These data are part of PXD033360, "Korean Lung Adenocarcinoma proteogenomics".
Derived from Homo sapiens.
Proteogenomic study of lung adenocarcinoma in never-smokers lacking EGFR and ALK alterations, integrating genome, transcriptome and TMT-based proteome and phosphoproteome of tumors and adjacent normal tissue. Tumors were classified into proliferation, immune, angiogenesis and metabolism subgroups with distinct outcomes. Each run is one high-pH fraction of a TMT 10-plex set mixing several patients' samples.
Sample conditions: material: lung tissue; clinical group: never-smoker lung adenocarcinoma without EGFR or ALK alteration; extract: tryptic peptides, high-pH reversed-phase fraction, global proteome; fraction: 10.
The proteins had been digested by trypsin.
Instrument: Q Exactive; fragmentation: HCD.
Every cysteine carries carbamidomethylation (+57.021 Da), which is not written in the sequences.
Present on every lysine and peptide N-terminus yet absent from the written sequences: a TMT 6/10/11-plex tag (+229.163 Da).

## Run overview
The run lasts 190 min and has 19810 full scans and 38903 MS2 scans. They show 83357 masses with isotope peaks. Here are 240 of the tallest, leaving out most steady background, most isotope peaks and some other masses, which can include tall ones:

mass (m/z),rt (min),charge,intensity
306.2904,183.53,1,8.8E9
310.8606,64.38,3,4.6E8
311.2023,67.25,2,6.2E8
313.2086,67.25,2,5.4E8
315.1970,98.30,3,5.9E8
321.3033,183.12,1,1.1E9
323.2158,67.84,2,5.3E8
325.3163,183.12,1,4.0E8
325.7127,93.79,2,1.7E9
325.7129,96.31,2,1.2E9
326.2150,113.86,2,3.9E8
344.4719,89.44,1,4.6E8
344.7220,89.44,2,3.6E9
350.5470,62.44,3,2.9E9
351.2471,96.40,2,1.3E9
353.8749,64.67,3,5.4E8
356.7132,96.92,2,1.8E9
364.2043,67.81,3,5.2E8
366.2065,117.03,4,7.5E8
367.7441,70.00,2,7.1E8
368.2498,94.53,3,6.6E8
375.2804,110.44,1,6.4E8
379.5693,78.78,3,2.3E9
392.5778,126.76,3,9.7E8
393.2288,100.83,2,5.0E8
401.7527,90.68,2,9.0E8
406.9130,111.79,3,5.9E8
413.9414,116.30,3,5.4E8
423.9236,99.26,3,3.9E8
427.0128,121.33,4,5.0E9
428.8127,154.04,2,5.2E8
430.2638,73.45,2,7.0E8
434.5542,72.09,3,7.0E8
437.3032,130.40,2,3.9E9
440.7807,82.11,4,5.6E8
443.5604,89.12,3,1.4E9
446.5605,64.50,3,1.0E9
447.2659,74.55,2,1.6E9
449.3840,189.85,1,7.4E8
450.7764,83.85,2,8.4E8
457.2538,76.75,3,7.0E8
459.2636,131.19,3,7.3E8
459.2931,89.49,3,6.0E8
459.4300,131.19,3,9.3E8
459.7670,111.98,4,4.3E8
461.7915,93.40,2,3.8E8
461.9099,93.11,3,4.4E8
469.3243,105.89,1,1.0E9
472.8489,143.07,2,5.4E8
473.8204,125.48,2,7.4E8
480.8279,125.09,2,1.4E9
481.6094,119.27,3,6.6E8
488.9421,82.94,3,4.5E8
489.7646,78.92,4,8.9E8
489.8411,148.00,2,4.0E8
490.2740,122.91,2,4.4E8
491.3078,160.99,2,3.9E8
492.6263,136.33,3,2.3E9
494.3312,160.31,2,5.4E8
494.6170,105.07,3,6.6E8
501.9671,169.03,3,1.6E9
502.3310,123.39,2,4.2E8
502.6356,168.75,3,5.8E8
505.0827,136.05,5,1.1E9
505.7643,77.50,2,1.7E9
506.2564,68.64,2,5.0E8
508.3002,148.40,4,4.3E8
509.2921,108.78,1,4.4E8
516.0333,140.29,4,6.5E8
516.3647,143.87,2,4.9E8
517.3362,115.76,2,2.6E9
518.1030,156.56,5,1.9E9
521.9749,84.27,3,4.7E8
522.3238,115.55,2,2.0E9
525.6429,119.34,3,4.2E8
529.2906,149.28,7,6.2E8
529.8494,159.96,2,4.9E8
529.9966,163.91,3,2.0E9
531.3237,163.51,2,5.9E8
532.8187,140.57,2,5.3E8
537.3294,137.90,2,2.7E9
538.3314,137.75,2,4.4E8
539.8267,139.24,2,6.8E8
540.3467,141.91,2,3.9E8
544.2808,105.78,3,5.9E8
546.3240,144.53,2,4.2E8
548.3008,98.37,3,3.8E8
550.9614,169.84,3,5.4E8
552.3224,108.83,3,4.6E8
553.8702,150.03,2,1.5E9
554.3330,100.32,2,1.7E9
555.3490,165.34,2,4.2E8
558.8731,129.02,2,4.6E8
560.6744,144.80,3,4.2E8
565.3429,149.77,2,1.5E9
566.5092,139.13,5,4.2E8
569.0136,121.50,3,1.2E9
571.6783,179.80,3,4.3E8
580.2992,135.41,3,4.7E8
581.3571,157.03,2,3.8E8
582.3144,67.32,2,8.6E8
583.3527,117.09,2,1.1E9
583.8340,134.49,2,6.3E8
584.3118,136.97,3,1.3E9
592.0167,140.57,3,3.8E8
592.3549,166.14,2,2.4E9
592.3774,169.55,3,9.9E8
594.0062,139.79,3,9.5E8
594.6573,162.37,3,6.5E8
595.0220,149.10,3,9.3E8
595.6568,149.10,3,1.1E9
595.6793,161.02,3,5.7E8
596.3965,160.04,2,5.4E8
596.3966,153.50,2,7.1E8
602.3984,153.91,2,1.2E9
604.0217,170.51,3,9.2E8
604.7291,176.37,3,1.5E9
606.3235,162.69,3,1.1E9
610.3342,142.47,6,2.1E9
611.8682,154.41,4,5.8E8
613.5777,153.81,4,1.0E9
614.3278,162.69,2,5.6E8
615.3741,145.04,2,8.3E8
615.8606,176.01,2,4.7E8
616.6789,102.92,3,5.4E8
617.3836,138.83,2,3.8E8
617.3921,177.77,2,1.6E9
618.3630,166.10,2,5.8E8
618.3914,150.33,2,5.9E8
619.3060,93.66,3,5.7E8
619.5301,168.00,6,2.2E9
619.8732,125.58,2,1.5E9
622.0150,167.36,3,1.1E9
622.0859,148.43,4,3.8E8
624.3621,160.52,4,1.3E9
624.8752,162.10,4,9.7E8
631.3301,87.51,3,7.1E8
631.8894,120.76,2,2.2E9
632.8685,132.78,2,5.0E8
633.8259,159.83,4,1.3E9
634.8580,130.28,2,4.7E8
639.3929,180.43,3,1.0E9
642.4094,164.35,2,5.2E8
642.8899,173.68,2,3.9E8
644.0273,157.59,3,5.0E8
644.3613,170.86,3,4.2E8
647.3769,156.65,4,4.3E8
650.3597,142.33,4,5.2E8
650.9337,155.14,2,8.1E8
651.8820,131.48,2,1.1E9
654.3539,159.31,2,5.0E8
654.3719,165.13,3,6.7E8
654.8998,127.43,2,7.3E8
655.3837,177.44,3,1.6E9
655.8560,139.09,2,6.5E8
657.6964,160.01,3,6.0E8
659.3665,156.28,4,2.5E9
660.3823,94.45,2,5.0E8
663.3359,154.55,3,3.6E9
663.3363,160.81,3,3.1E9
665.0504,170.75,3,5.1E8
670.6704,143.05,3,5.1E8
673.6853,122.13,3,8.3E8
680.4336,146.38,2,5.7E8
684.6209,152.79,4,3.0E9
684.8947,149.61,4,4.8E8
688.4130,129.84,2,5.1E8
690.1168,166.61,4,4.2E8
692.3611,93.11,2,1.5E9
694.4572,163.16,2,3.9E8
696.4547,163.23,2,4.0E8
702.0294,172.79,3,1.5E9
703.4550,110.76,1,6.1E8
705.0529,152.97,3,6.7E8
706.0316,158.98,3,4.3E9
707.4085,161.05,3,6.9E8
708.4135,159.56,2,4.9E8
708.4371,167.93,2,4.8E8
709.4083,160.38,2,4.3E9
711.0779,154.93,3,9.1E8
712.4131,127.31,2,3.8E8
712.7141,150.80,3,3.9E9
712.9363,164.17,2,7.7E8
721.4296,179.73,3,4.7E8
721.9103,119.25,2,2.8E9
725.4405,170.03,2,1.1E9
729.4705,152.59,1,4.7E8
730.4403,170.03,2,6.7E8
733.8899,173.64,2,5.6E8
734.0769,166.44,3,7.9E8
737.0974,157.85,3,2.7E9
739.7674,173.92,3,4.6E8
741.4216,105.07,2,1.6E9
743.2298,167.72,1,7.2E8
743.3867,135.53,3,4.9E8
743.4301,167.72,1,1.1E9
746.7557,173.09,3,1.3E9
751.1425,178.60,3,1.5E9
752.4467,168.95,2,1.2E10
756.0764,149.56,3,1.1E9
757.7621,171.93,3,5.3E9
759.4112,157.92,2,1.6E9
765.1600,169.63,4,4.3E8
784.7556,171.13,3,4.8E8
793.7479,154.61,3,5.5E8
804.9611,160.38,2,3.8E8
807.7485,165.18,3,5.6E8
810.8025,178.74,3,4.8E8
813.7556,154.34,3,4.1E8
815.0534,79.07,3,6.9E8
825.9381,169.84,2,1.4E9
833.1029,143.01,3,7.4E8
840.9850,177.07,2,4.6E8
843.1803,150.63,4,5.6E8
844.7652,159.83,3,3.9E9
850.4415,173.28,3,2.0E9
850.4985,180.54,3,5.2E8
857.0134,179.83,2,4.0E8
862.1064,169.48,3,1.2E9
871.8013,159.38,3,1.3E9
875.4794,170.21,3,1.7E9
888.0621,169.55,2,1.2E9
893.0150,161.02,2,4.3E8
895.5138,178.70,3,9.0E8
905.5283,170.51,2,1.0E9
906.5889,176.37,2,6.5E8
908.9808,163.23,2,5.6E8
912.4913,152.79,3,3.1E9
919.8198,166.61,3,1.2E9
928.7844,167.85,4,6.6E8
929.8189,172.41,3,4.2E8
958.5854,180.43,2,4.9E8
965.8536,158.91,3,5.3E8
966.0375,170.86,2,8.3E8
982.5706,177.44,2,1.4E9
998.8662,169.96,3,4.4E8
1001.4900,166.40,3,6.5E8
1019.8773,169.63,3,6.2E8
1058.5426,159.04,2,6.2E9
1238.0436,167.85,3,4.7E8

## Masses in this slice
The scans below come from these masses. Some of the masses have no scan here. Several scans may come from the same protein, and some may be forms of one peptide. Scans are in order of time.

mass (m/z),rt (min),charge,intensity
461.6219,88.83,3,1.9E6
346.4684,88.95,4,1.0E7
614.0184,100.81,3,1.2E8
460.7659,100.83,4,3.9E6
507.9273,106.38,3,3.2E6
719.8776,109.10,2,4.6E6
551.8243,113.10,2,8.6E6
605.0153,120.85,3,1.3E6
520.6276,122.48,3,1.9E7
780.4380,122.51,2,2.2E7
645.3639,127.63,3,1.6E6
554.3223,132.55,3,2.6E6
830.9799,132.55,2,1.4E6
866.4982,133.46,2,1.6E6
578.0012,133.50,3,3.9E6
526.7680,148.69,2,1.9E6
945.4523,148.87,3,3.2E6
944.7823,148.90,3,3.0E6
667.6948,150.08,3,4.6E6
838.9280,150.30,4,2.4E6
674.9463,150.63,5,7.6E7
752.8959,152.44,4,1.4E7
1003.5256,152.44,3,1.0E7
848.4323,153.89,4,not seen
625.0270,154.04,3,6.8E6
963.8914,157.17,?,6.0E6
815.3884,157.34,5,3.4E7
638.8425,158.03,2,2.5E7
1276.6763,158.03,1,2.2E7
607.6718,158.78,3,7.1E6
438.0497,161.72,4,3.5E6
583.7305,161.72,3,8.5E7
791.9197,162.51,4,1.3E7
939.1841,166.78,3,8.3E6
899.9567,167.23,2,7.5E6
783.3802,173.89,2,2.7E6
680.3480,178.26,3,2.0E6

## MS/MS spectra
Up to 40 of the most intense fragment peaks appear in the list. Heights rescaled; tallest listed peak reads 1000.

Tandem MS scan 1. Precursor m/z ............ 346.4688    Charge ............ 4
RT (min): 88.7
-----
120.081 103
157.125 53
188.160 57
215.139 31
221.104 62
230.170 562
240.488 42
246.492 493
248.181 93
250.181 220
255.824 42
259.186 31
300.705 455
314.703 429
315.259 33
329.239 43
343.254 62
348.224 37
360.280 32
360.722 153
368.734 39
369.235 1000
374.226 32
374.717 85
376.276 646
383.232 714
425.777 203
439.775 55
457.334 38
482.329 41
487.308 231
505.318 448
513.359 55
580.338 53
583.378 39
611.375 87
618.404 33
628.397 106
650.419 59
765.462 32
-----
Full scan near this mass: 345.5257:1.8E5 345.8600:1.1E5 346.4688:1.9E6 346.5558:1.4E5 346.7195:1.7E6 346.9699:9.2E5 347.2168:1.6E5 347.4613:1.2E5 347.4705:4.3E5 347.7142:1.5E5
Ranked matches:
1. IREHLEK (prob. 0.60)
2. LREHIEK (prob. 0.35)
Ions assigned, taking the likeliest candidate: 230.17 whole tag, 250.18 b2++, 255.82 b4+++, 314.70 b3++, 315.26 a1+, 343.25 b1+, 374.23 b4-H2O++, 374.72 b4-NH3++, 376.28 y1+, 383.23 b4++, 439.78 b5++, 482.33 b2-NH3+, 487.31 y2-H2O+, 505.32 y2+, 611.38 b3-NH3+, 618.40 y3+, 628.40 b3+, 765.46 b4+

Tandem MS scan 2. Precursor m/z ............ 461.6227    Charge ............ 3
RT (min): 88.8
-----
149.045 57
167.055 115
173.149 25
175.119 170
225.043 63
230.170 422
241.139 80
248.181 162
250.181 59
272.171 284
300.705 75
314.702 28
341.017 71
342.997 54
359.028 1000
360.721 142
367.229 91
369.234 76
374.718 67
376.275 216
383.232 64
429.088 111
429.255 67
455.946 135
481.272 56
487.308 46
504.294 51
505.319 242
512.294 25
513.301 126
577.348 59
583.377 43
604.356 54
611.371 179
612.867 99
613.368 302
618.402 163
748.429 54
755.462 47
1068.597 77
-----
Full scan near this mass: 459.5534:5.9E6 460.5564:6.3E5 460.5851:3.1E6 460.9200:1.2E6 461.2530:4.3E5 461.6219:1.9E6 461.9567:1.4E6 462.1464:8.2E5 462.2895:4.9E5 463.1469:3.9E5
Ranked matches:
1. IREHLEK (prob. 0.60)
2. LREHIEK (prob. 0.35)
Ions assigned, taking the likeliest candidate: 230.17 whole tag, 250.18 b2++, 314.70 b3++, 374.72 b4-NH3++, 376.28 y1+, 383.23 b4++, 455.95 parent-NH3+++, 487.31 y2-H2O+, 504.29 b6++, 505.32 y2+, 512.29 y6-NH3++, 611.37 b3-NH3+, 618.40 y3+, 748.43 b4-NH3+, 755.46 y4+

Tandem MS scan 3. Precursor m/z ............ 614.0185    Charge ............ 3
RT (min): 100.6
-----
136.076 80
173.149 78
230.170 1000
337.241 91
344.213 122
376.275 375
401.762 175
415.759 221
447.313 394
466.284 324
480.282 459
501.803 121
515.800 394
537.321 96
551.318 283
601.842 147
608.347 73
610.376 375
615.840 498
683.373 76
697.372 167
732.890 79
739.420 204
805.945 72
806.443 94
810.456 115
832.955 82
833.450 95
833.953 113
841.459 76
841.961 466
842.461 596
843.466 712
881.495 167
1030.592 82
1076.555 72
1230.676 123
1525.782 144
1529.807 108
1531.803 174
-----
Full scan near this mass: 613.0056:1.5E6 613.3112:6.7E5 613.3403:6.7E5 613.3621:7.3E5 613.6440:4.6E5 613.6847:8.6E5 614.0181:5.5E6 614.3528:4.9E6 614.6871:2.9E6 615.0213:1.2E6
Ranked matches:
1. NKEEAAEYAK (prob. 0.99)
Ions assigned: 136.08 Imm-Y, 230.17 whole tag, 344.21 b1+, 376.28 y1+, 415.76 b3++, 447.31 y2+, 480.28 b4++, 515.80 b5++, 551.32 b6++, 608.35 parent-NH3+++, 610.38 y3+, 615.84 b7++, 697.37 b8++, 732.89 b9++, 739.42 y4+, 810.46 y5+, 881.50 y6+, 1030.59 b5+, 1230.68 b7+

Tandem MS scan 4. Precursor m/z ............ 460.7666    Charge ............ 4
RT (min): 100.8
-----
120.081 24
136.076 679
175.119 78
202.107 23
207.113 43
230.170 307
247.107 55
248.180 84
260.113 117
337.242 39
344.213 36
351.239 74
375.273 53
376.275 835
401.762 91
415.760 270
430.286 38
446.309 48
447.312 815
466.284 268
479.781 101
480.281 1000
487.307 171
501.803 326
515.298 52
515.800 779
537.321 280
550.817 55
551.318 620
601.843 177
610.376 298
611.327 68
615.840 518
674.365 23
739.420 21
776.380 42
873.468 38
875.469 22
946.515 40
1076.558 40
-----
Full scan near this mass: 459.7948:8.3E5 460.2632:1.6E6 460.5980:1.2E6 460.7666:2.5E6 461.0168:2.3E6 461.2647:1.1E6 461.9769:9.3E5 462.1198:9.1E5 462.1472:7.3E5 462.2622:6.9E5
Same neutral mass as scan 3, at another charge and at about the same time. The peaks in common include scan 3's b4++, b5++, b6++, b7++, y1+, y2+, y3+ and y4+.
Ranked matches:
1. NKEEAAEYAK (prob. 0.99)
Ions assigned: 136.08 Imm-Y, 230.17 whole tag, 344.21 b1+, 351.24 b2++, 376.28 y1+, 415.76 b3++, 430.29 y2-NH3+, 447.31 y2+, 480.28 b4++, 487.31 internal KE, 515.80 b5++, 551.32 b6++, 610.38 y3+, 615.84 b7++, 739.42 y4+

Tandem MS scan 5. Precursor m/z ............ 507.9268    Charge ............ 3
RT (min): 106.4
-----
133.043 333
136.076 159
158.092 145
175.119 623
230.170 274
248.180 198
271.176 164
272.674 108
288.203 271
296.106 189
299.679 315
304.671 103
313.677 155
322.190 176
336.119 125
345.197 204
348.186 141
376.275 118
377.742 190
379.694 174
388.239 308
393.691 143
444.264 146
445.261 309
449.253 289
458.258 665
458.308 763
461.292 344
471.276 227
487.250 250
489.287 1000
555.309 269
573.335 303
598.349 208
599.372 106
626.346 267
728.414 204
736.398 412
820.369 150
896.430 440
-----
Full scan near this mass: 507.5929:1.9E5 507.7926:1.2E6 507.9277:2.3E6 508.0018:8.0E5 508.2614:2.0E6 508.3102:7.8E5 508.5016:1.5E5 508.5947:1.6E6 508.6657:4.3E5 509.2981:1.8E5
Ranked matches:
1. GTTHCYDGLLR (prob. 0.99)
Ions assigned: 133.04 Imm-C(cam), 136.08 Imm-Y, 158.09 y1-NH3+, 175.12 y1+, 230.17 whole tag, 271.18 y2-NH3+, 288.20 y2+, 304.67 b4-H2O++, 313.68 b4++, 336.12 internal YDG, 388.24 b2+, 393.69 b5++, 458.31 y4+, 461.29 a3+, 471.28 b3-H2O+, 489.29 b3+, 573.34 y5+, 598.35 a4+, 626.35 b4+, 736.40 y6+, 896.43 y7+

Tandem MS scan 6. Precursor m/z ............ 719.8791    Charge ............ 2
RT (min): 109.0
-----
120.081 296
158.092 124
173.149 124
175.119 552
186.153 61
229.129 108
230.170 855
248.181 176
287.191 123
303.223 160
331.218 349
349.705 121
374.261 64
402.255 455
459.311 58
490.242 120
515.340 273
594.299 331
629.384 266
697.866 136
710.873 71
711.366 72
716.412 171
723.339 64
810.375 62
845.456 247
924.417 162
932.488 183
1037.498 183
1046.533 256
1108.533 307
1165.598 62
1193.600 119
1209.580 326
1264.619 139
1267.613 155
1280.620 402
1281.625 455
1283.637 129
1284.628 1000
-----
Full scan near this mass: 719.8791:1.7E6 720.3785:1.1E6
Ranked matches:
1. TALNSESNFAR (prob. 0.99)
Ions assigned: 120.08 Imm-F, 158.09 y1-NH3+, 175.12 y1+, 229.13 y2-NH3+, 230.17 whole tag, 303.22 a1+, 331.22 b1+, 374.26 a2+, 402.26 b2+, 490.24 y4-NH3+, 515.34 b3+, 594.30 y5+, 629.38 b4+, 710.87 parent-H2O++, 711.37 parent-NH3++, 716.41 b5+, 723.34 y6+, 810.38 y7+, 845.46 b6+, 924.42 y8+, 932.49 b7+, 1037.50 y9+, 1046.53 b8+, 1108.53 y10+, 1165.60 a9+, 1193.60 b9+

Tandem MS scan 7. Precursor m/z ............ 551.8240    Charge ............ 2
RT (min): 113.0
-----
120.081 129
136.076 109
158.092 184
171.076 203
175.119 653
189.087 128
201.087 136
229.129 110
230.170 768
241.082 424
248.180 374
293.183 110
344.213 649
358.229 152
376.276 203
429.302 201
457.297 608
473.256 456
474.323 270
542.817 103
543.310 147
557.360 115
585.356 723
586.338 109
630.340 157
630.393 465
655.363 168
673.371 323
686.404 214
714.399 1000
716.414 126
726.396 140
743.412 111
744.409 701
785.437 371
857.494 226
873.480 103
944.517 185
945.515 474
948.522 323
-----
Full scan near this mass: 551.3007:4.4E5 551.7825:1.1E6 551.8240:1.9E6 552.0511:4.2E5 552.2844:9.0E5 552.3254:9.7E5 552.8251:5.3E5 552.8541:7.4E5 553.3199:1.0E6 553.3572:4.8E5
Ranked matches:
1. QDLSAIAR (prob. 0.99)
Ions assigned: 158.09 y1-NH3+, 175.12 y1+, 229.13 y2-NH3+, 230.17 whole tag, 358.23 b1+, 473.26 b2+, 542.82 parent-H2O++, 543.31 parent-NH3++, 586.34 b3+, 630.39 y6+, 655.36 b4-H2O+, 673.37 b4+, 716.41 a5+, 726.40 b5-H2O+, 744.41 b5+, 857.49 b6+

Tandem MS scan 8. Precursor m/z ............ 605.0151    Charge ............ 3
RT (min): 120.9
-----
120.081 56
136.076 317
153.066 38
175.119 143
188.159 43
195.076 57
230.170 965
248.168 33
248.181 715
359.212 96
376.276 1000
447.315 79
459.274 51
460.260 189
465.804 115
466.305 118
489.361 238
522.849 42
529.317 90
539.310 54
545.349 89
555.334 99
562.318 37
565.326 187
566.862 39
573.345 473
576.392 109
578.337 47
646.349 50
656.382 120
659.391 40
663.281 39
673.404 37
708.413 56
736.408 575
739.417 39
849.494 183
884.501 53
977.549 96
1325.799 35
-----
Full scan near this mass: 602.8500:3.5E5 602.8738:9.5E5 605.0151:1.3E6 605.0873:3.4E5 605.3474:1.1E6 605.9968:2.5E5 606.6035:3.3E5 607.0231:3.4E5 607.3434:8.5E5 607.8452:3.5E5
Ranked matches: unknown

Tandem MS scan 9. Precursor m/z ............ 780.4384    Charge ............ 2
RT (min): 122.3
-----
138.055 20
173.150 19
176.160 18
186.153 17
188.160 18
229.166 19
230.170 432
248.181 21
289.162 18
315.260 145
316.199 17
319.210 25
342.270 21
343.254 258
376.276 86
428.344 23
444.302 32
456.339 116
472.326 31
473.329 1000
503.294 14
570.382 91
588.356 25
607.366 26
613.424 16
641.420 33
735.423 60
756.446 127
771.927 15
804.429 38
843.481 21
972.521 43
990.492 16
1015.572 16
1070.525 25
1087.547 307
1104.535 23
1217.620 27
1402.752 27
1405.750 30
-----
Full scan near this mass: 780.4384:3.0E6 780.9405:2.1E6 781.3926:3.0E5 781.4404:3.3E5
Ranked matches:
1. IINADSEDPK (prob. 0.99)
Ions assigned: 230.17 whole tag, 315.26 a1+, 343.25 b1+, 376.28 y1+, 428.34 a2+, 456.34 b2+, 473.33 y2+, 570.38 b3+, 588.36 y3+, 613.42 a4+, 641.42 b4+, 756.45 b5+, 771.93 parent-NH3++, 804.43 y5+, 843.48 b6+, 972.52 b7+, 990.49 y7+, 1070.53 b8-NH3+, 1087.55 b8+, 1104.54 y8+, 1217.62 y9+

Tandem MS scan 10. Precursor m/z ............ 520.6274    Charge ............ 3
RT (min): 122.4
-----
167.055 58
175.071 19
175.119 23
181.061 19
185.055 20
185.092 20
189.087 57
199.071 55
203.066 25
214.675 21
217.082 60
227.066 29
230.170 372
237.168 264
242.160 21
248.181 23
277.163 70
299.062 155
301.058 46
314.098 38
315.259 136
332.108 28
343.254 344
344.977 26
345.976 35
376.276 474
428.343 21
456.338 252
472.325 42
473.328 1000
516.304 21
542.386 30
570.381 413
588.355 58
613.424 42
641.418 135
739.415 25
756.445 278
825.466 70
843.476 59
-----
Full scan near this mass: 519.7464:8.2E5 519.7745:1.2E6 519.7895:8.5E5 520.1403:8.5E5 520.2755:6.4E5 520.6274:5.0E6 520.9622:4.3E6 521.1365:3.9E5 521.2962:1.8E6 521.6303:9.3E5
The same neutral mass as scan 9, in a different charge state and at about the same time. Recurring here: that scan's b2+, b3+, b4+, b5+, b6+, y1+, y2+ and y3+.
Ranked matches:
1. IINADSEDPK (prob. 0.99)
Ions assigned: 175.07 internal DS-CO, 185.06 internal DS-H2O, 189.09 internal SE-CO, 199.07 internal SE-H2O, 203.07 internal DS, 217.08 internal SE, 230.17 whole tag, 237.17 y2++, 314.10 internal DSE-H2O, 315.26 a1+, 332.11 internal DSE, 343.25 b1+, 376.28 y1+, 428.34 a2+, 456.34 b2+, 473.33 y2+, 542.39 a3+, 570.38 b3+, 588.36 y3+, 613.42 a4+, 641.42 b4+, 739.42 b5-NH3+, 756.45 b5+, 825.47 b6-H2O+, 843.48 b6+

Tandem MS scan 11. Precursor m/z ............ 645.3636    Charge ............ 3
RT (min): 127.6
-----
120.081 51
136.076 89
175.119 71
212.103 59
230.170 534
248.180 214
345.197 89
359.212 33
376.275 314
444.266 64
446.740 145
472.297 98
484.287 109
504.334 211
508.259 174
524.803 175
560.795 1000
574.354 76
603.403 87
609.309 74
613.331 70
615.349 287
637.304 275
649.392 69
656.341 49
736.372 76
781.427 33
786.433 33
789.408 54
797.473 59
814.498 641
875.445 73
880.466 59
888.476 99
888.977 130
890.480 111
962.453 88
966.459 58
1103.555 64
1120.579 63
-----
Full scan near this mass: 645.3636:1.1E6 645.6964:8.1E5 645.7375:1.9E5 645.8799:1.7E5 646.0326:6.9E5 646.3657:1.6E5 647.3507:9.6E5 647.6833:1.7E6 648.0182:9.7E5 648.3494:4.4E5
Ranked matches:
1. YDEVRLDPNVQK (prob. 0.99)
Ions assigned: 136.08 Imm-Y, 212.10 internal PN, 230.17 whole tag, 376.28 y1+, 446.74 b5++, 484.29 internal VRLD, 504.33 y2+, 508.26 b2+, 560.80 b7++, 603.40 y3+, 609.31 a3+, 637.30 b3+, 649.39 y9++, 736.37 b4+, 797.47 y5-NH3+, 814.50 y5+, 875.45 b5-NH3+, 1103.56 b7-NH3+, 1120.58 b7+

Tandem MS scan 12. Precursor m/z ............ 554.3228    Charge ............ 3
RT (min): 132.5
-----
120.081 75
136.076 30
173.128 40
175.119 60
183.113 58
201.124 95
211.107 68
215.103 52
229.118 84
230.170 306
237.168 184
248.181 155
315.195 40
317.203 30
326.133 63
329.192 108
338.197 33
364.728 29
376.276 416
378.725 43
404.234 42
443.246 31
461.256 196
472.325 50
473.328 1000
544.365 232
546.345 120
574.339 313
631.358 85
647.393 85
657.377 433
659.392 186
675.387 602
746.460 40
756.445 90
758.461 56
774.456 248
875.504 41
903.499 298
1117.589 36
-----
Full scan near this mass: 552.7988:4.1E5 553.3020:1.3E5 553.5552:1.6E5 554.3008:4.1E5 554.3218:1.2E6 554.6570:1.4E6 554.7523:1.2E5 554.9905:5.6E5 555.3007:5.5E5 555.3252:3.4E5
Ranked matches:
1. SSGLTVEVDAPK (prob. 0.99)
Ions assigned: 173.13 internal TV-CO, 183.11 internal TV-H2O, 201.12 internal TV, 211.11 internal VE-H2O, 215.10 internal VD, 229.12 internal VE, 230.17 whole tag, 237.17 y2++, 317.20 b1+, 376.28 y1+, 404.23 b2+, 443.25 b3-H2O+, 461.26 b3+, 473.33 y2+, 544.37 y3+, 546.35 a4+, 574.34 b4+, 647.39 a5+, 657.38 b5-H2O+, 659.39 y4+, 675.39 b5+, 746.46 a6+, 756.45 b6-H2O+, 758.46 y5+, 774.46 b6+, 875.50 a7+, 903.50 b7+, 1117.59 b9+

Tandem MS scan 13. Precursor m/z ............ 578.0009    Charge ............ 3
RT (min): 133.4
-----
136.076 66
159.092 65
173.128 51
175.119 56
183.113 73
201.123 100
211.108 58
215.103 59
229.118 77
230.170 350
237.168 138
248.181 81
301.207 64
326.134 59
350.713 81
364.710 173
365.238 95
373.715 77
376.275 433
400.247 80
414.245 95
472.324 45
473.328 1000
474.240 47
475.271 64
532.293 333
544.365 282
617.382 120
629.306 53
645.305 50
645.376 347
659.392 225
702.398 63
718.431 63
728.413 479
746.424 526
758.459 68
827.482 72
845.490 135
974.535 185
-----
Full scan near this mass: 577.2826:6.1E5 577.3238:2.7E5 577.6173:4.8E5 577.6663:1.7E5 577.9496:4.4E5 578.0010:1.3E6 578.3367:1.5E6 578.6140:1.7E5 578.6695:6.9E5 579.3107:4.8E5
Compared with scan 12, this peptide measures about 71.03 Da heavier. Recurring here: scan 12's y1+, y2+, y2++, y3+, y4+ and y5+. Moved by the same mass: that scan's b2+ to 475.27 (b3+ here), b3+ to 532.29 (b4+ here), b4+ to 645.38 (b5+ here), b5+ to 746.42 (b6+ here), b6+ to 845.49 (b7+ here).
Ranked matches:
1. ASSGLTVEVDAPK (prob. 0.99)
Ions assigned: 173.13 internal TV-CO, 183.11 internal TV-H2O, 201.12 internal TV, 211.11 internal VE-H2O, 215.10 internal VD, 229.12 internal VE, 230.17 whole tag, 237.17 y2++, 301.21 b1+, 376.28 y1+, 473.33 y2+, 475.27 b3+, 532.29 b4+, 544.37 y3+, 617.38 a5+, 645.38 b5+, 659.39 y4+, 718.43 a6+, 728.41 b6-H2O+, 746.42 b6+, 758.46 y5+, 827.48 b7-H2O+, 845.49 b7+, 974.54 b8+

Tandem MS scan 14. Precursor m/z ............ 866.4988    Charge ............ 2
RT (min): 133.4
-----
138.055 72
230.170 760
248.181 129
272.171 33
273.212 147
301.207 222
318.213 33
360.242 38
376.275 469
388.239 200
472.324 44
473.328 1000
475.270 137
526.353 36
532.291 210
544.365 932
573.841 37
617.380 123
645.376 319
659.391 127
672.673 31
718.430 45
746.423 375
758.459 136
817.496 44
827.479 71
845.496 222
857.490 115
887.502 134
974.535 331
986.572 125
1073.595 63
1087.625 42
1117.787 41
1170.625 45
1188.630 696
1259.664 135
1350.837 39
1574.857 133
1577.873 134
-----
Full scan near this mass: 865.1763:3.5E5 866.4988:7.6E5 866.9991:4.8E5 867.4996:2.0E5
The same neutral mass as scan 13, at another charge and at about the same time. Recurring here: that scan's b6+, b7+, b8+, y1+, y2+, y3+, y4+ and y5+.
Ranked matches:
1. ASSGLTVEVDAPK (prob. 0.99)
Ions assigned: 230.17 whole tag, 273.21 a1+, 301.21 b1+, 360.24 a2+, 376.28 y1+, 388.24 b2+, 473.33 y2+, 475.27 b3+, 526.35 y3-H2O+, 532.29 b4+, 544.37 y3+, 617.38 a5+, 645.38 b5+, 659.39 y4+, 718.43 a6+, 746.42 b6+, 758.46 y5+, 817.50 a7+, 827.48 b7-H2O+, 845.50 b7+, 857.49 parent-H2O++, 887.50 y6+, 974.54 b8+, 986.57 y7+, 1073.60 b9+, 1087.63 y8+, 1170.63 b10-H2O+, 1188.63 b10+, 1259.66 b11+

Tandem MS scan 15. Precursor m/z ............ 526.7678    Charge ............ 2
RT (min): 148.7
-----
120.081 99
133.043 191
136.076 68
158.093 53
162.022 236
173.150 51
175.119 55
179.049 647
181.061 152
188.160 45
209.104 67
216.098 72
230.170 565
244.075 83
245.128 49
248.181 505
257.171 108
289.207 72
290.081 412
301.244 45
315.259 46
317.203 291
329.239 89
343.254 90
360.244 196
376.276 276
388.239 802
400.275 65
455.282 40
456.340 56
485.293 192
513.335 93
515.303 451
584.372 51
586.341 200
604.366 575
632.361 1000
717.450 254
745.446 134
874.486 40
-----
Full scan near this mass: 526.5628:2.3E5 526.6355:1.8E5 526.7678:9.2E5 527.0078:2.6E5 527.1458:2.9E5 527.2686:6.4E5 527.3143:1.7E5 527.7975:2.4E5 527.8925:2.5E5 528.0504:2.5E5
Ranked matches:
1. SAPFIEC (prob. 0.99)
Ions assigned: 120.08 Imm-F, 133.04 Imm-C(cam), 179.05 y1+, 230.17 whole tag, 245.13 internal PF, 289.21 a1+, 290.08 y2-H2O+, 317.20 b1+, 360.24 a2+, 388.24 b2+, 485.29 b3+, 604.37 a4+, 632.36 b4+, 717.45 a5+, 745.45 b5+, 874.49 b6+

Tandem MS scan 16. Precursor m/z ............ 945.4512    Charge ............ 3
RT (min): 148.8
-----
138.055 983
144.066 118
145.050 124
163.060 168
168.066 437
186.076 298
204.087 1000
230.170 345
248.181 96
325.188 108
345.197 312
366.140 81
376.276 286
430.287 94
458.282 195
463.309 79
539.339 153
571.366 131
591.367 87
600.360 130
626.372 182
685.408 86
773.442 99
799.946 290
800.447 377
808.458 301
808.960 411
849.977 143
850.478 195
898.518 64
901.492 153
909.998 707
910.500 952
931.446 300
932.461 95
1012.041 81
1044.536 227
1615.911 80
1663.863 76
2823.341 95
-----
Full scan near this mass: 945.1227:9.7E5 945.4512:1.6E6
Ranked matches:
1. DILN[Glycan:HexNAc2Hex5]GTFSYK isolated at M+2 (prob. 0.90)
Ions assigned: 138.06 ox HexNAc fragment, 144.07 ox HexNAc fragment, 168.07 ox HexNAc-2H2O, 186.08 ox HexNAc-H2O, 204.09 ox HexNAc, 230.17 whole tag, 345.20 b1+, 366.14 ox HexHexNAc, 376.28 y1+, 430.29 a2+, 458.28 b2+, 539.34 y2+, 571.37 b3+, 626.37 y3+, 685.41 b4+, 773.44 y4+, 808.46 Y0++, 808.96 Y0++ 13C, 910.00 Y1++, 910.50 Y1++ 13C, 1615.91 Y0+

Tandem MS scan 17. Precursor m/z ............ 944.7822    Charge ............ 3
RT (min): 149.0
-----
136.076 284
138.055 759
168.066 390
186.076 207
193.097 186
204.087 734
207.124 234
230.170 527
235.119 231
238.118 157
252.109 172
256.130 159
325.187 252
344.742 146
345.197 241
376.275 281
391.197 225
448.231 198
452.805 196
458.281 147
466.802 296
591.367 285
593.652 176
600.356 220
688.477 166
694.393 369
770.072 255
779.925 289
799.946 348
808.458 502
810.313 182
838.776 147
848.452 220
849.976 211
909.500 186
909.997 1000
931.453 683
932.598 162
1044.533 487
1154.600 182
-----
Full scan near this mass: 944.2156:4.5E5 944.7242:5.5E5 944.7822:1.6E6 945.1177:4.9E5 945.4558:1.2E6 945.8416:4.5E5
Ranked matches:
1. DILN[Glycan:HexNAc2Hex5]GTFSYK (prob. 0.90)
Ions assigned: 136.08 Imm-Y, 138.06 ox HexNAc fragment, 168.07 ox HexNAc-2H2O, 186.08 ox HexNAc-H2O, 204.09 ox HexNAc, 230.17 whole tag, 345.20 b1+, 376.28 y1+, 458.28 b2+, 808.46 Y0++, 910.00 Y1++

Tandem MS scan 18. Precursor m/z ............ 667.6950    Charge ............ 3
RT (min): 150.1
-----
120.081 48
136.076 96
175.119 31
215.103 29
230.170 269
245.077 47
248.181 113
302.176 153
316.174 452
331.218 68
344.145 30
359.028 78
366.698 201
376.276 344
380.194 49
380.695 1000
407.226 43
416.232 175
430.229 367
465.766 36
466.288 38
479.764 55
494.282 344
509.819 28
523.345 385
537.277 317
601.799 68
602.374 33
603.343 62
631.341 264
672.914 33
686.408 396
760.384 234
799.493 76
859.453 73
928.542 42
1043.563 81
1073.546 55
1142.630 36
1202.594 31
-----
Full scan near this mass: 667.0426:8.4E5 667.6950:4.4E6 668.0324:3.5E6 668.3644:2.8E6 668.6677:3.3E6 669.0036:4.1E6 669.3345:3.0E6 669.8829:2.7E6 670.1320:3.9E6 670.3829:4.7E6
Ranked matches:
1. TYHEVVDEIYFK (prob. 0.99)
Ions assigned: 120.08 Imm-F, 136.08 Imm-Y, 215.10 internal VD, 230.17 whole tag, 245.08 internal DE, 316.17 b3++, 331.22 b1+, 344.15 internal VDE, 376.28 y1+, 380.70 b4++, 430.23 b5++, 466.29 a2+, 479.76 b6++, 494.28 b2+, 523.35 y2+, 537.28 b7++, 601.80 b8++, 603.34 a3+, 631.34 b3+, 686.41 y3+, 760.38 b4+, 799.49 y4+, 859.45 b5+, 928.54 y5+, 1043.56 y6+, 1073.55 b7+, 1142.63 y7+, 1202.59 b8+

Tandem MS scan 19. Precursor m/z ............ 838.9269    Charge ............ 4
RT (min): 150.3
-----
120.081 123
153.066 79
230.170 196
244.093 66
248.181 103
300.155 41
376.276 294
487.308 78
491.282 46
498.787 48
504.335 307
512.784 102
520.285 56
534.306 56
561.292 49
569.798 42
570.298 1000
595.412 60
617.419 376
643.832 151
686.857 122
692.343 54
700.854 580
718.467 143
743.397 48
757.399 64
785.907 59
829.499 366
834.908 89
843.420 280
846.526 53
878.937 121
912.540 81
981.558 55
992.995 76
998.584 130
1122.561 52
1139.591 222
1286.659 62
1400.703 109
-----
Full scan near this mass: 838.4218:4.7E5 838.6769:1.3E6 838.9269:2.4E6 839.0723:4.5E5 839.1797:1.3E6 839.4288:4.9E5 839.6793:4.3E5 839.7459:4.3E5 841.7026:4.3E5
Ranked matches:
1. RLLED[Dehydrated]GEDFNLGDALDSSNSM[Oxidation]QTIQK (prob. 0.40)
2. RLLEDGE[Dehydrated]DFNLGDALDSSNSM[Oxidation]QTIQK (prob. 0.25)
3. RLLE[Dehydrated]DGEDFNLGDALDSSNSM[Oxidation]QTIQK (prob. 0.20)
Ions assigned, taking the likeliest candidate: 120.08 Imm-F, 230.17 whole tag, 244.09 internal GDA, 300.16 internal DAL, 376.28 y1+, 487.31 y2-NH3+, 504.34 y2+, 512.78 b7++, 561.29 b8-H2O++, 570.30 b8++, 595.41 b3-NH3+, 617.42 y3+, 643.83 b9++, 692.34 b10-NH3++, 700.85 b10++, 718.47 y4+, 757.40 b11++, 785.91 b12++, 829.50 y5-NH3+, 834.91 b13-NH3++, 843.42 b13++, 846.53 y5+, 878.94 b14++, 993.00 b16++, 1122.56 b8-NH3+, 1139.59 b8+, 1286.66 b9+, 1400.70 b10+

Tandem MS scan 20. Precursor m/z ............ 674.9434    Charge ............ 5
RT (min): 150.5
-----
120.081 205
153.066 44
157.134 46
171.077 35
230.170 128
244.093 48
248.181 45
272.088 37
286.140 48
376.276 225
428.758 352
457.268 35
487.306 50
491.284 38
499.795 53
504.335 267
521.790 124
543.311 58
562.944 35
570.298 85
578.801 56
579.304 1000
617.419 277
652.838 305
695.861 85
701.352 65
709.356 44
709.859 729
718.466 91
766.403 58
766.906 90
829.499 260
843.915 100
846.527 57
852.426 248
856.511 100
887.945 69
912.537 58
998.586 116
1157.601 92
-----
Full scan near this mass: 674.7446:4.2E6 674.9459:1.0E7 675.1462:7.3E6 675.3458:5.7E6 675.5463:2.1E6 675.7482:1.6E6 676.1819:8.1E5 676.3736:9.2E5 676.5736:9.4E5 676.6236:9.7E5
Ranked matches:
1. RLLEDGEDFNLGDALDSSNSM[Oxidation]QTIQK (prob. 0.99)
Ions assigned: 120.08 Imm-F, 230.17 whole tag, 244.09 internal GDA, 286.14 internal LGD, 376.28 y1+, 428.76 b5++, 457.27 b6++, 487.31 y2-NH3+, 504.34 y2+, 521.79 b7++, 570.30 b8-H2O++, 579.30 b8++, 617.42 y3+, 652.84 b9++, 701.35 b10-NH3++, 709.86 b10++, 718.47 y4+, 766.40 b11++, 766.91 b11++ 13C, 829.50 y5-NH3+, 843.92 b13-NH3++, 846.53 y5+, 852.43 b13++, 856.51 b5+, 887.95 b14++, 1157.60 b8+

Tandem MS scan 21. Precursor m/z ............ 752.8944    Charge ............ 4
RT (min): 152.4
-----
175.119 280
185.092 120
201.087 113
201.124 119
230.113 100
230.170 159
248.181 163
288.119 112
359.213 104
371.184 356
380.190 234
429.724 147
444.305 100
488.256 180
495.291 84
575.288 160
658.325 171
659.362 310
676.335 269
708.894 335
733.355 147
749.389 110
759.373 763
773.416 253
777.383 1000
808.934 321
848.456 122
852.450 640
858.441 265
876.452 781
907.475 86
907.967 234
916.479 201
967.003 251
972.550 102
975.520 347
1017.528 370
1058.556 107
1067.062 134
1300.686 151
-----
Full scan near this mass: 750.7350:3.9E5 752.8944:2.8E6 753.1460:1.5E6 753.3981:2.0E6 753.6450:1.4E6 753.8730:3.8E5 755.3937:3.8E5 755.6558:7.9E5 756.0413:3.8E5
Ranked matches:
1. EESTTVVTTQSAEVGAAETTLTELRR (prob. 0.99)
Ions assigned: 175.12 y1+, 201.09 internal AE, 201.12 internal TV, 230.11 internal TQ, 230.17 whole tag, 288.12 internal SAE, 359.21 b1+, 444.31 y3+, 488.26 b2+, 495.29 y8++, 575.29 b3+, 658.33 b4-H2O+, 659.36 y12++, 676.34 b4+, 708.89 y13++, 749.39 a5+, 759.37 b5-H2O+, 773.42 y14++, 777.38 b5+, 808.93 y15++, 848.46 a6+, 852.45 y16++, 858.44 b6-H2O+, 876.45 b6+, 907.48 y17-H2O++, 907.97 y17-NH3++, 916.48 y17++, 967.00 y18++, 972.55 y8-NH3+, 975.52 b7+, 1017.53 y19++, 1058.56 b8-H2O+, 1067.06 y20++, 1300.69 y12-NH3+

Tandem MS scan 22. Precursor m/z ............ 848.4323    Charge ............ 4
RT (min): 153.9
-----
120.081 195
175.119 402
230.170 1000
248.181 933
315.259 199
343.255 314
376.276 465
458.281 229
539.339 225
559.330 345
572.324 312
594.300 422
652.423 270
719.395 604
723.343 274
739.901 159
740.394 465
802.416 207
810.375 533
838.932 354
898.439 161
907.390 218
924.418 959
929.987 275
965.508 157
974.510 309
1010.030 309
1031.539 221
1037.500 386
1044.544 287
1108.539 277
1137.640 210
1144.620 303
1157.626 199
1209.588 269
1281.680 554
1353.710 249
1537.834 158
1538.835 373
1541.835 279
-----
Against scan 6, this peptide measures about 1951.96 Da heavier. Recurring here: scan 6's y1+, y5+, y6+, y7+, y8+, y9+ and y10+.
Ranked matches:
1. LDNFPTNLHPM[Oxidation]SQLSAAVTALNSESNFAR (prob. 0.85)
2. LDNFPTNLHP[Oxidation]MSQLSAAVTALNSESNFAR (prob. 0.15)
Ions assigned, taking the likeliest candidate: 120.08 Imm-F, 175.12 y1+, 230.17 whole tag, 315.26 a1+, 343.26 b1+, 458.28 b2+, 572.32 b3+, 594.30 y5+, 719.40 b4+, 723.34 y6+, 810.38 y7+, 907.39 y8-NH3+, 924.42 y8+, 1031.54 b7+, 1037.50 y9+, 1108.54 y10+, 1144.62 b8+, 1209.59 y11+, 1281.68 b9+

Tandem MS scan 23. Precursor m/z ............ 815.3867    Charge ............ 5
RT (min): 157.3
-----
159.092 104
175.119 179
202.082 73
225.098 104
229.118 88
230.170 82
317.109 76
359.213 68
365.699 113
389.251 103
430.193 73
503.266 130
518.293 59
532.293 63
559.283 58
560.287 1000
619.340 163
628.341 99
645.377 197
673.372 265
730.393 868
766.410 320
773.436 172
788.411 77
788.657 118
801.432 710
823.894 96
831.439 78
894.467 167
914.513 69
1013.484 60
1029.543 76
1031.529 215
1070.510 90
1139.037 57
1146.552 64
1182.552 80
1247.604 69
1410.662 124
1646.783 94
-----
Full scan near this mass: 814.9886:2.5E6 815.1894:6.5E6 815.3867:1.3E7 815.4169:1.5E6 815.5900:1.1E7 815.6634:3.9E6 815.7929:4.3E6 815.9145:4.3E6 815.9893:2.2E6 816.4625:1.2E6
Ranked matches:
1. EGSGIGAIDSNLDWSHNFTNM[Oxidation]LGYTDHQFTELTR isolated at M+1 (prob. 0.80)
2. EGSGIGAIDSNLDW[Oxidation]SHNFTNMLGYTDHQFTELTR isolated at M+1 (prob. 0.10)
Ions assigned, taking the likeliest candidate: 159.09 Imm-W, 175.12 y1+, 202.08 internal SN, 225.10 internal SH, 229.12 internal ID, 230.17 whole tag, 317.11 internal DSN, 359.21 b1+, 389.25 y3+, 430.19 internal IDSN, 503.27 b3+, 518.29 y4+, 532.29 a4+, 560.29 b4+, 619.34 y5+, 645.38 a5+, 673.37 b5+, 730.39 b6+, 766.41 y6+, 773.44 a7+, 801.43 b7+, 894.47 y7+, 914.51 b8+, 1029.54 b9+, 1031.53 y8+, 1146.55 y9+, 1247.60 y10+, 1410.66 y11+

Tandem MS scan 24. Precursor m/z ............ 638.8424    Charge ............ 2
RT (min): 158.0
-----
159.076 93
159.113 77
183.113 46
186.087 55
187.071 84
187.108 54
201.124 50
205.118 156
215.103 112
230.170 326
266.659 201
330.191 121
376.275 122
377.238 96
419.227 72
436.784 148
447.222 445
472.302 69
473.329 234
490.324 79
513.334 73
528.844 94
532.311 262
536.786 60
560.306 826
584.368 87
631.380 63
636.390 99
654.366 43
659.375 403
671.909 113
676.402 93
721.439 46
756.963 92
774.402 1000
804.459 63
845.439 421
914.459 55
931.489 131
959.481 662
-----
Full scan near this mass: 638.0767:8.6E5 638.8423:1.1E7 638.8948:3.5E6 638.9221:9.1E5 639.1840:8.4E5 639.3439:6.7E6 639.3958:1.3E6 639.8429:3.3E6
Ranked matches:
1. GCIVDANLSV (prob. 0.99)
Ions assigned: 159.08 internal DA-CO, 183.11 internal LS-H2O, 186.09 internal AN, 187.07 internal DA, 187.11 y2-H2O+, 201.12 internal LS, 205.12 y2+, 215.10 internal VD, 230.17 whole tag, 419.23 a2+, 447.22 b2+, 532.31 a3+, 560.31 b3+, 631.38 a4+, 659.38 b4+, 774.40 b5+, 845.44 b6+, 931.49 a7+, 959.48 b7+

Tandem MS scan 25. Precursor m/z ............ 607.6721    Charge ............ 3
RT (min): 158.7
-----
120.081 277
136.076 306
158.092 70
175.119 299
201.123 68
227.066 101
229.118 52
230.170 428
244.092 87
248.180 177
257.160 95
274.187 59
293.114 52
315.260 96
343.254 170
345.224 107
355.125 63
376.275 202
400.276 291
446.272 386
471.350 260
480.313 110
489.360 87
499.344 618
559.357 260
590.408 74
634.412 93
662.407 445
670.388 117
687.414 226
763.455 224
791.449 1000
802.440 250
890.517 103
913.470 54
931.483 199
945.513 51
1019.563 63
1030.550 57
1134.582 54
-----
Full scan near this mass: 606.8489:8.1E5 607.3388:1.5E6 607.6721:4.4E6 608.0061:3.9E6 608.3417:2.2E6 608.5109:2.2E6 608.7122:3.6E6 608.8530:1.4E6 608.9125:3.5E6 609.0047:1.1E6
Ranked matches:
1. LGVYEVEDQITAVR (prob. 0.99)
Ions assigned: 136.08 Imm-Y, 158.09 y1-NH3+, 175.12 y1+, 201.12 internal EV-CO, 229.12 internal EV, 230.17 whole tag, 244.09 internal DQ, 257.16 y2-NH3+, 274.19 y2+, 293.11 internal YE, 315.26 a1+, 343.25 b1+, 345.22 y3+, 400.28 b2+, 446.27 y4+, 471.35 a3+, 499.34 b3+, 559.36 y5+, 634.41 a4+, 662.41 b4+, 670.39 y6-NH3+, 687.41 y6+, 763.46 a5+, 791.45 b5+, 802.44 y7+, 890.52 b6+, 913.47 y8-H2O+, 931.48 y8+, 1019.56 b7+, 1030.55 y9+, 1134.58 b8+

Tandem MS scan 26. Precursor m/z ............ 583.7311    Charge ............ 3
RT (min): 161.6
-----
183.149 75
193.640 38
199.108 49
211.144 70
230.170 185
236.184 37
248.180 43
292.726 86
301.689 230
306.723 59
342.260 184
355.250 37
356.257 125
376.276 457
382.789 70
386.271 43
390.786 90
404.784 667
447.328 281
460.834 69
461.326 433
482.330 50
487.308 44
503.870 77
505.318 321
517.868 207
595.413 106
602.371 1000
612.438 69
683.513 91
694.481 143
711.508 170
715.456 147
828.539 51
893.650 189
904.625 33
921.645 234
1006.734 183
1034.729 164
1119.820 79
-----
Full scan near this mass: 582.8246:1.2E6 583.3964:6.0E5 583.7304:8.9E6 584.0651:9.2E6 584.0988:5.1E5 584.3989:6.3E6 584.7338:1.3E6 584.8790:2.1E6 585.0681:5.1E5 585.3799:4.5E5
Ranked matches:
1. RLLVPILLPEK (prob. 0.99)
Ions assigned: 183.15 internal PI-CO, 193.64 b1++, 211.14 internal PI, 230.17 whole tag, 301.69 y3++, 306.72 b3++, 356.26 b4++, 376.28 y1+, 386.27 b1+, 404.78 b5++, 461.33 b6++, 482.33 b2-NH3+, 487.31 y2-H2O+, 505.32 y2+, 517.87 b7++, 595.41 b3-NH3+, 602.37 y3+, 612.44 b3+, 683.51 a4+, 694.48 b4-NH3+, 711.51 b4+, 715.46 y4+, 828.54 y5+, 893.65 a6+, 904.63 b6-NH3+, 921.65 b6+, 1006.73 a7+, 1034.73 b7+

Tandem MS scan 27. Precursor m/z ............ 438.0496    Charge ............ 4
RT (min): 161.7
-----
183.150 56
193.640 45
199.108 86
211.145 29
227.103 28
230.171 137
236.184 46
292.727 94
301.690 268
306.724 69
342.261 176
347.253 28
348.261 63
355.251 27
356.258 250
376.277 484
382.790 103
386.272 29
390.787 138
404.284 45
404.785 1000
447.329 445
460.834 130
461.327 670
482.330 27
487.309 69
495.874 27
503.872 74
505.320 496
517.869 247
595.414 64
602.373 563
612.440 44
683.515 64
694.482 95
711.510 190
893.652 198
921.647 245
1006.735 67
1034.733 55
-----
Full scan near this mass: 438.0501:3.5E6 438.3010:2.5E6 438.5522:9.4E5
The same neutral mass as scan 26, in a different charge state and at about the same time. Shared peaks include scan 26's b6+, b6++, b7+, b7++, y1+, y2+, y3+ and y3++.
Ranked matches:
1. RLLVPILLPEK (prob. 0.99)
Ions assigned: 183.15 internal PI-CO, 193.64 b1++, 199.11 internal PE-CO, 211.15 internal PI, 227.10 internal PE, 230.17 whole tag, 301.69 y3++, 306.72 b3++, 347.25 b4-H2O++, 356.26 b4++, 376.28 y1+, 386.27 b1+, 404.79 b5++, 461.33 b6++, 482.33 b2-NH3+, 487.31 y2-H2O+, 505.32 y2+, 517.87 b7++, 595.41 b3-NH3+, 602.37 y3+, 612.44 b3+, 683.52 a4+, 694.48 b4-NH3+, 711.51 b4+, 893.65 a6+, 921.65 b6+, 1006.74 a7+, 1034.73 b7+

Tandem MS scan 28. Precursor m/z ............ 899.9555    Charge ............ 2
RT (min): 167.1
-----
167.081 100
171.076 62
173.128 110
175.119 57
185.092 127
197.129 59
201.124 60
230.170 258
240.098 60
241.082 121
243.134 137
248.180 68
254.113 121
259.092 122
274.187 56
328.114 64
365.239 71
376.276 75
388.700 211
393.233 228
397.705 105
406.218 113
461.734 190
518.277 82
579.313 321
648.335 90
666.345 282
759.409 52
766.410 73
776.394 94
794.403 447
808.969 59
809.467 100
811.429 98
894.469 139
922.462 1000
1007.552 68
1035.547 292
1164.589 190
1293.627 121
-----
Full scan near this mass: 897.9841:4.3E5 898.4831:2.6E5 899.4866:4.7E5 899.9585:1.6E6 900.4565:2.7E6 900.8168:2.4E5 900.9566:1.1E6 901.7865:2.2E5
Ranked matches:
1. YWSQQIEESTTVV (prob. 0.99)
Ions assigned: 173.13 internal TV-CO, 201.12 internal TV, 230.17 whole tag, 241.08 internal EE-H2O, 243.13 internal IE, 259.09 internal EE, 365.24 a1+, 393.23 b1+, 579.31 b2+, 648.34 b3-H2O+, 666.35 b3+, 766.41 a4+, 776.39 b4-H2O+, 794.40 b4+, 894.47 a5+, 922.46 b5+, 1007.55 a6+, 1035.55 b6+, 1164.59 b7+, 1293.63 b8+

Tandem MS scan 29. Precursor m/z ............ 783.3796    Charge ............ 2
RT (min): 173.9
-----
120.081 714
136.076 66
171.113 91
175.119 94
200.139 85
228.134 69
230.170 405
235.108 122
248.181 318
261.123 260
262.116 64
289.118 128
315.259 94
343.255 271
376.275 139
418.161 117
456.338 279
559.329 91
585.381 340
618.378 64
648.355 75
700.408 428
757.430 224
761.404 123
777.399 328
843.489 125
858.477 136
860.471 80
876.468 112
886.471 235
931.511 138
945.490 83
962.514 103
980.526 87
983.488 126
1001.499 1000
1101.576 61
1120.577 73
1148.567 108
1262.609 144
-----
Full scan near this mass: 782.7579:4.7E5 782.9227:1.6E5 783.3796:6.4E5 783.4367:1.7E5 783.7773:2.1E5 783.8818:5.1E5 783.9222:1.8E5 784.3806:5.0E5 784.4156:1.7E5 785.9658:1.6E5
Ranked matches:
1. LLEDGEDFNLGD (prob. 0.99)
Ions assigned: 120.08 Imm-F, 171.11 internal LG, 200.14 internal NL-CO, 228.13 internal NL, 230.17 whole tag, 315.26 a1+, 343.26 b1+, 456.34 b2+, 585.38 b3+, 700.41 b4+, 757.43 b5+, 858.48 a6+, 886.47 b6+, 983.49 b7-H2O+, 1001.50 b7+, 1120.58 a8+, 1148.57 b8+, 1262.61 b9+

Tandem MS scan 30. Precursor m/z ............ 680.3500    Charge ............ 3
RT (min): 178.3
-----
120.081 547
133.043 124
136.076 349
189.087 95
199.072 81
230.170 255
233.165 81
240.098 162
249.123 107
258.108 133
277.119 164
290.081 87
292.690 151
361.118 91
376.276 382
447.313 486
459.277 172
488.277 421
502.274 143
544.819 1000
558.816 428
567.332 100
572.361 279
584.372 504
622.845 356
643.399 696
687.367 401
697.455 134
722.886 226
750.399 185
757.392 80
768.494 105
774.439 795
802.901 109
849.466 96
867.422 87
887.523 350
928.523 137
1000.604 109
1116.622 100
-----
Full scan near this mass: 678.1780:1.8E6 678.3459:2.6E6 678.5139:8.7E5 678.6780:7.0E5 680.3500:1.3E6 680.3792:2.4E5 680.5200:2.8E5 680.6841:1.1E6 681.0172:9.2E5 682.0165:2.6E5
Ranked matches:
1. TQLAMLLFEQEQGNST (prob. 0.90)
Ions assigned: 120.08 Imm-F, 189.09 y2-H2O+, 230.17 whole tag, 459.28 b2+, 572.36 b3+, 643.40 b4+, 774.44 b5+, 887.52 b6+, 1000.60 b7+

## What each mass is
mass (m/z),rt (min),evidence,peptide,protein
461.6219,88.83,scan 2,IREHLEK (I or L uncertain),KRT18 (or a close relative)
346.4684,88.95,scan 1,IREHLEK (I or L uncertain),KRT18 (or a close relative)
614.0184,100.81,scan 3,NKEEAAEYAK,RPS6
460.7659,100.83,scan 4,NKEEAAEYAK,RPS6
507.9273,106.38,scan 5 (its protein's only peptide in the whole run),GTTHCYDGLLR,CD177 (rests on one peptide)
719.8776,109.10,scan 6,TALNSESNFAR,CS
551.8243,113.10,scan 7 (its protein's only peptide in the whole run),QDLSAIAR,COPS7A (rests on one peptide)
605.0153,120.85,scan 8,not assigned,-
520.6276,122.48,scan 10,IINADSEDPK,PSMC2
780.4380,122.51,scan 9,IINADSEDPK,PSMC2
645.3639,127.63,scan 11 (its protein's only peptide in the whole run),YDEVRLDPNVQK,CDC73 (rests on one peptide)
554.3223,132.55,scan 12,SSGLTVEVDAPK,KRT18 (or a close relative)
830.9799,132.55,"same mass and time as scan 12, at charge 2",SSGLTVEVDAPK,KRT18 (or a close relative)
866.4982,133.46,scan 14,ASSGLTVEVDAPK,KRT18 (or a close relative)
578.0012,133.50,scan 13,ASSGLTVEVDAPK,KRT18 (or a close relative)
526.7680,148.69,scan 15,SAPFIEC,COL4A1 (or a close relative)
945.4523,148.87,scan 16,DILN[Glycan:HexNAc2Hex5]GTFSYK isolated at M+2,FAP
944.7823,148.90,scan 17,DILN[Glycan:HexNAc2Hex5]GTFSYK,FAP
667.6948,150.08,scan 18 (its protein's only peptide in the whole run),TYHEVVDEIYFK,PRPF38B (rests on one peptide)
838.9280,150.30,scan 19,RLLED[Dehydrated]GEDFNLGDALDSSNSM[Oxidation]QTIQK (site uncertain),KRT18 (or a close relative)
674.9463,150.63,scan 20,RLLEDGEDFNLGDALDSSNSM[Oxidation]QTIQK,KRT18 (or a close relative)
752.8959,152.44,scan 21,EESTTVVTTQSAEVGAAETTLTELRR,KRT18 (or a close relative)
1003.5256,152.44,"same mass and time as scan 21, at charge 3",EESTTVVTTQSAEVGAAETTLTELRR,KRT18 (or a close relative)
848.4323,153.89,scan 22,LDNFPTNLHPM[Oxidation]SQLSAAVTALNSESNFAR (site uncertain),CS
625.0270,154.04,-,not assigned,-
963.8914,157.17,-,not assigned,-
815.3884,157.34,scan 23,EGSGIGAIDSNLDWSHNFTNM[Oxidation]LGYTDHQFTELTR isolated at M+1 (site uncertain),CS
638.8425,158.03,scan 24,GCIVDANLSV,RPS6
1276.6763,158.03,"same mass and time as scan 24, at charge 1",GCIVDANLSV,RPS6
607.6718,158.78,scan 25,LGVYEVEDQITAVR,FAP
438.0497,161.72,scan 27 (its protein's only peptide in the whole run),RLLVPILLPEK,MPDU1 (rests on one peptide)
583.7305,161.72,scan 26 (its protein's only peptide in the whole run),RLLVPILLPEK,MPDU1 (rests on one peptide)
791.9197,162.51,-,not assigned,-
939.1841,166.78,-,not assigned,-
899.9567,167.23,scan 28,YWSQQIEESTTVV,KRT18 (or a close relative)
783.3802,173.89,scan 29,LLEDGEDFNLGD,KRT18 (or a close relative)
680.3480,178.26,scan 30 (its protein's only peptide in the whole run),TQLAMLLFEQEQGNST,CHPF (rests on one peptide)

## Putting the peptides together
- Scans 1, 2, 12, 13, 14, 19, 20, 21, 28 and 29: 7 peptides of Keratin, type I cytoskeletal 18 (KRT18, P05783). These scans cover residues 112-118, 229-241, 270-301 and 382-407 of its 430 residues. 1 of the peptides could also come from a close relative.
- Scans 3, 4 and 24: 2 peptides of Small ribosomal subunit protein eS6 (RPS6, P62753). These scans cover residues 99-108 and 202-211 of its 249 residues.
- Scans 6, 22 and 23: 3 peptides of Citrate synthase, mitochondrial (CS, O75390). These scans cover residues 155-183 and 223-256 of its 466 residues.
- Scans 16, 17 and 25: 2 peptides of Prolyl endopeptidase FAP (FAP, Q12884). These scans cover residues 46-55 and 592-605 of its 760 residues.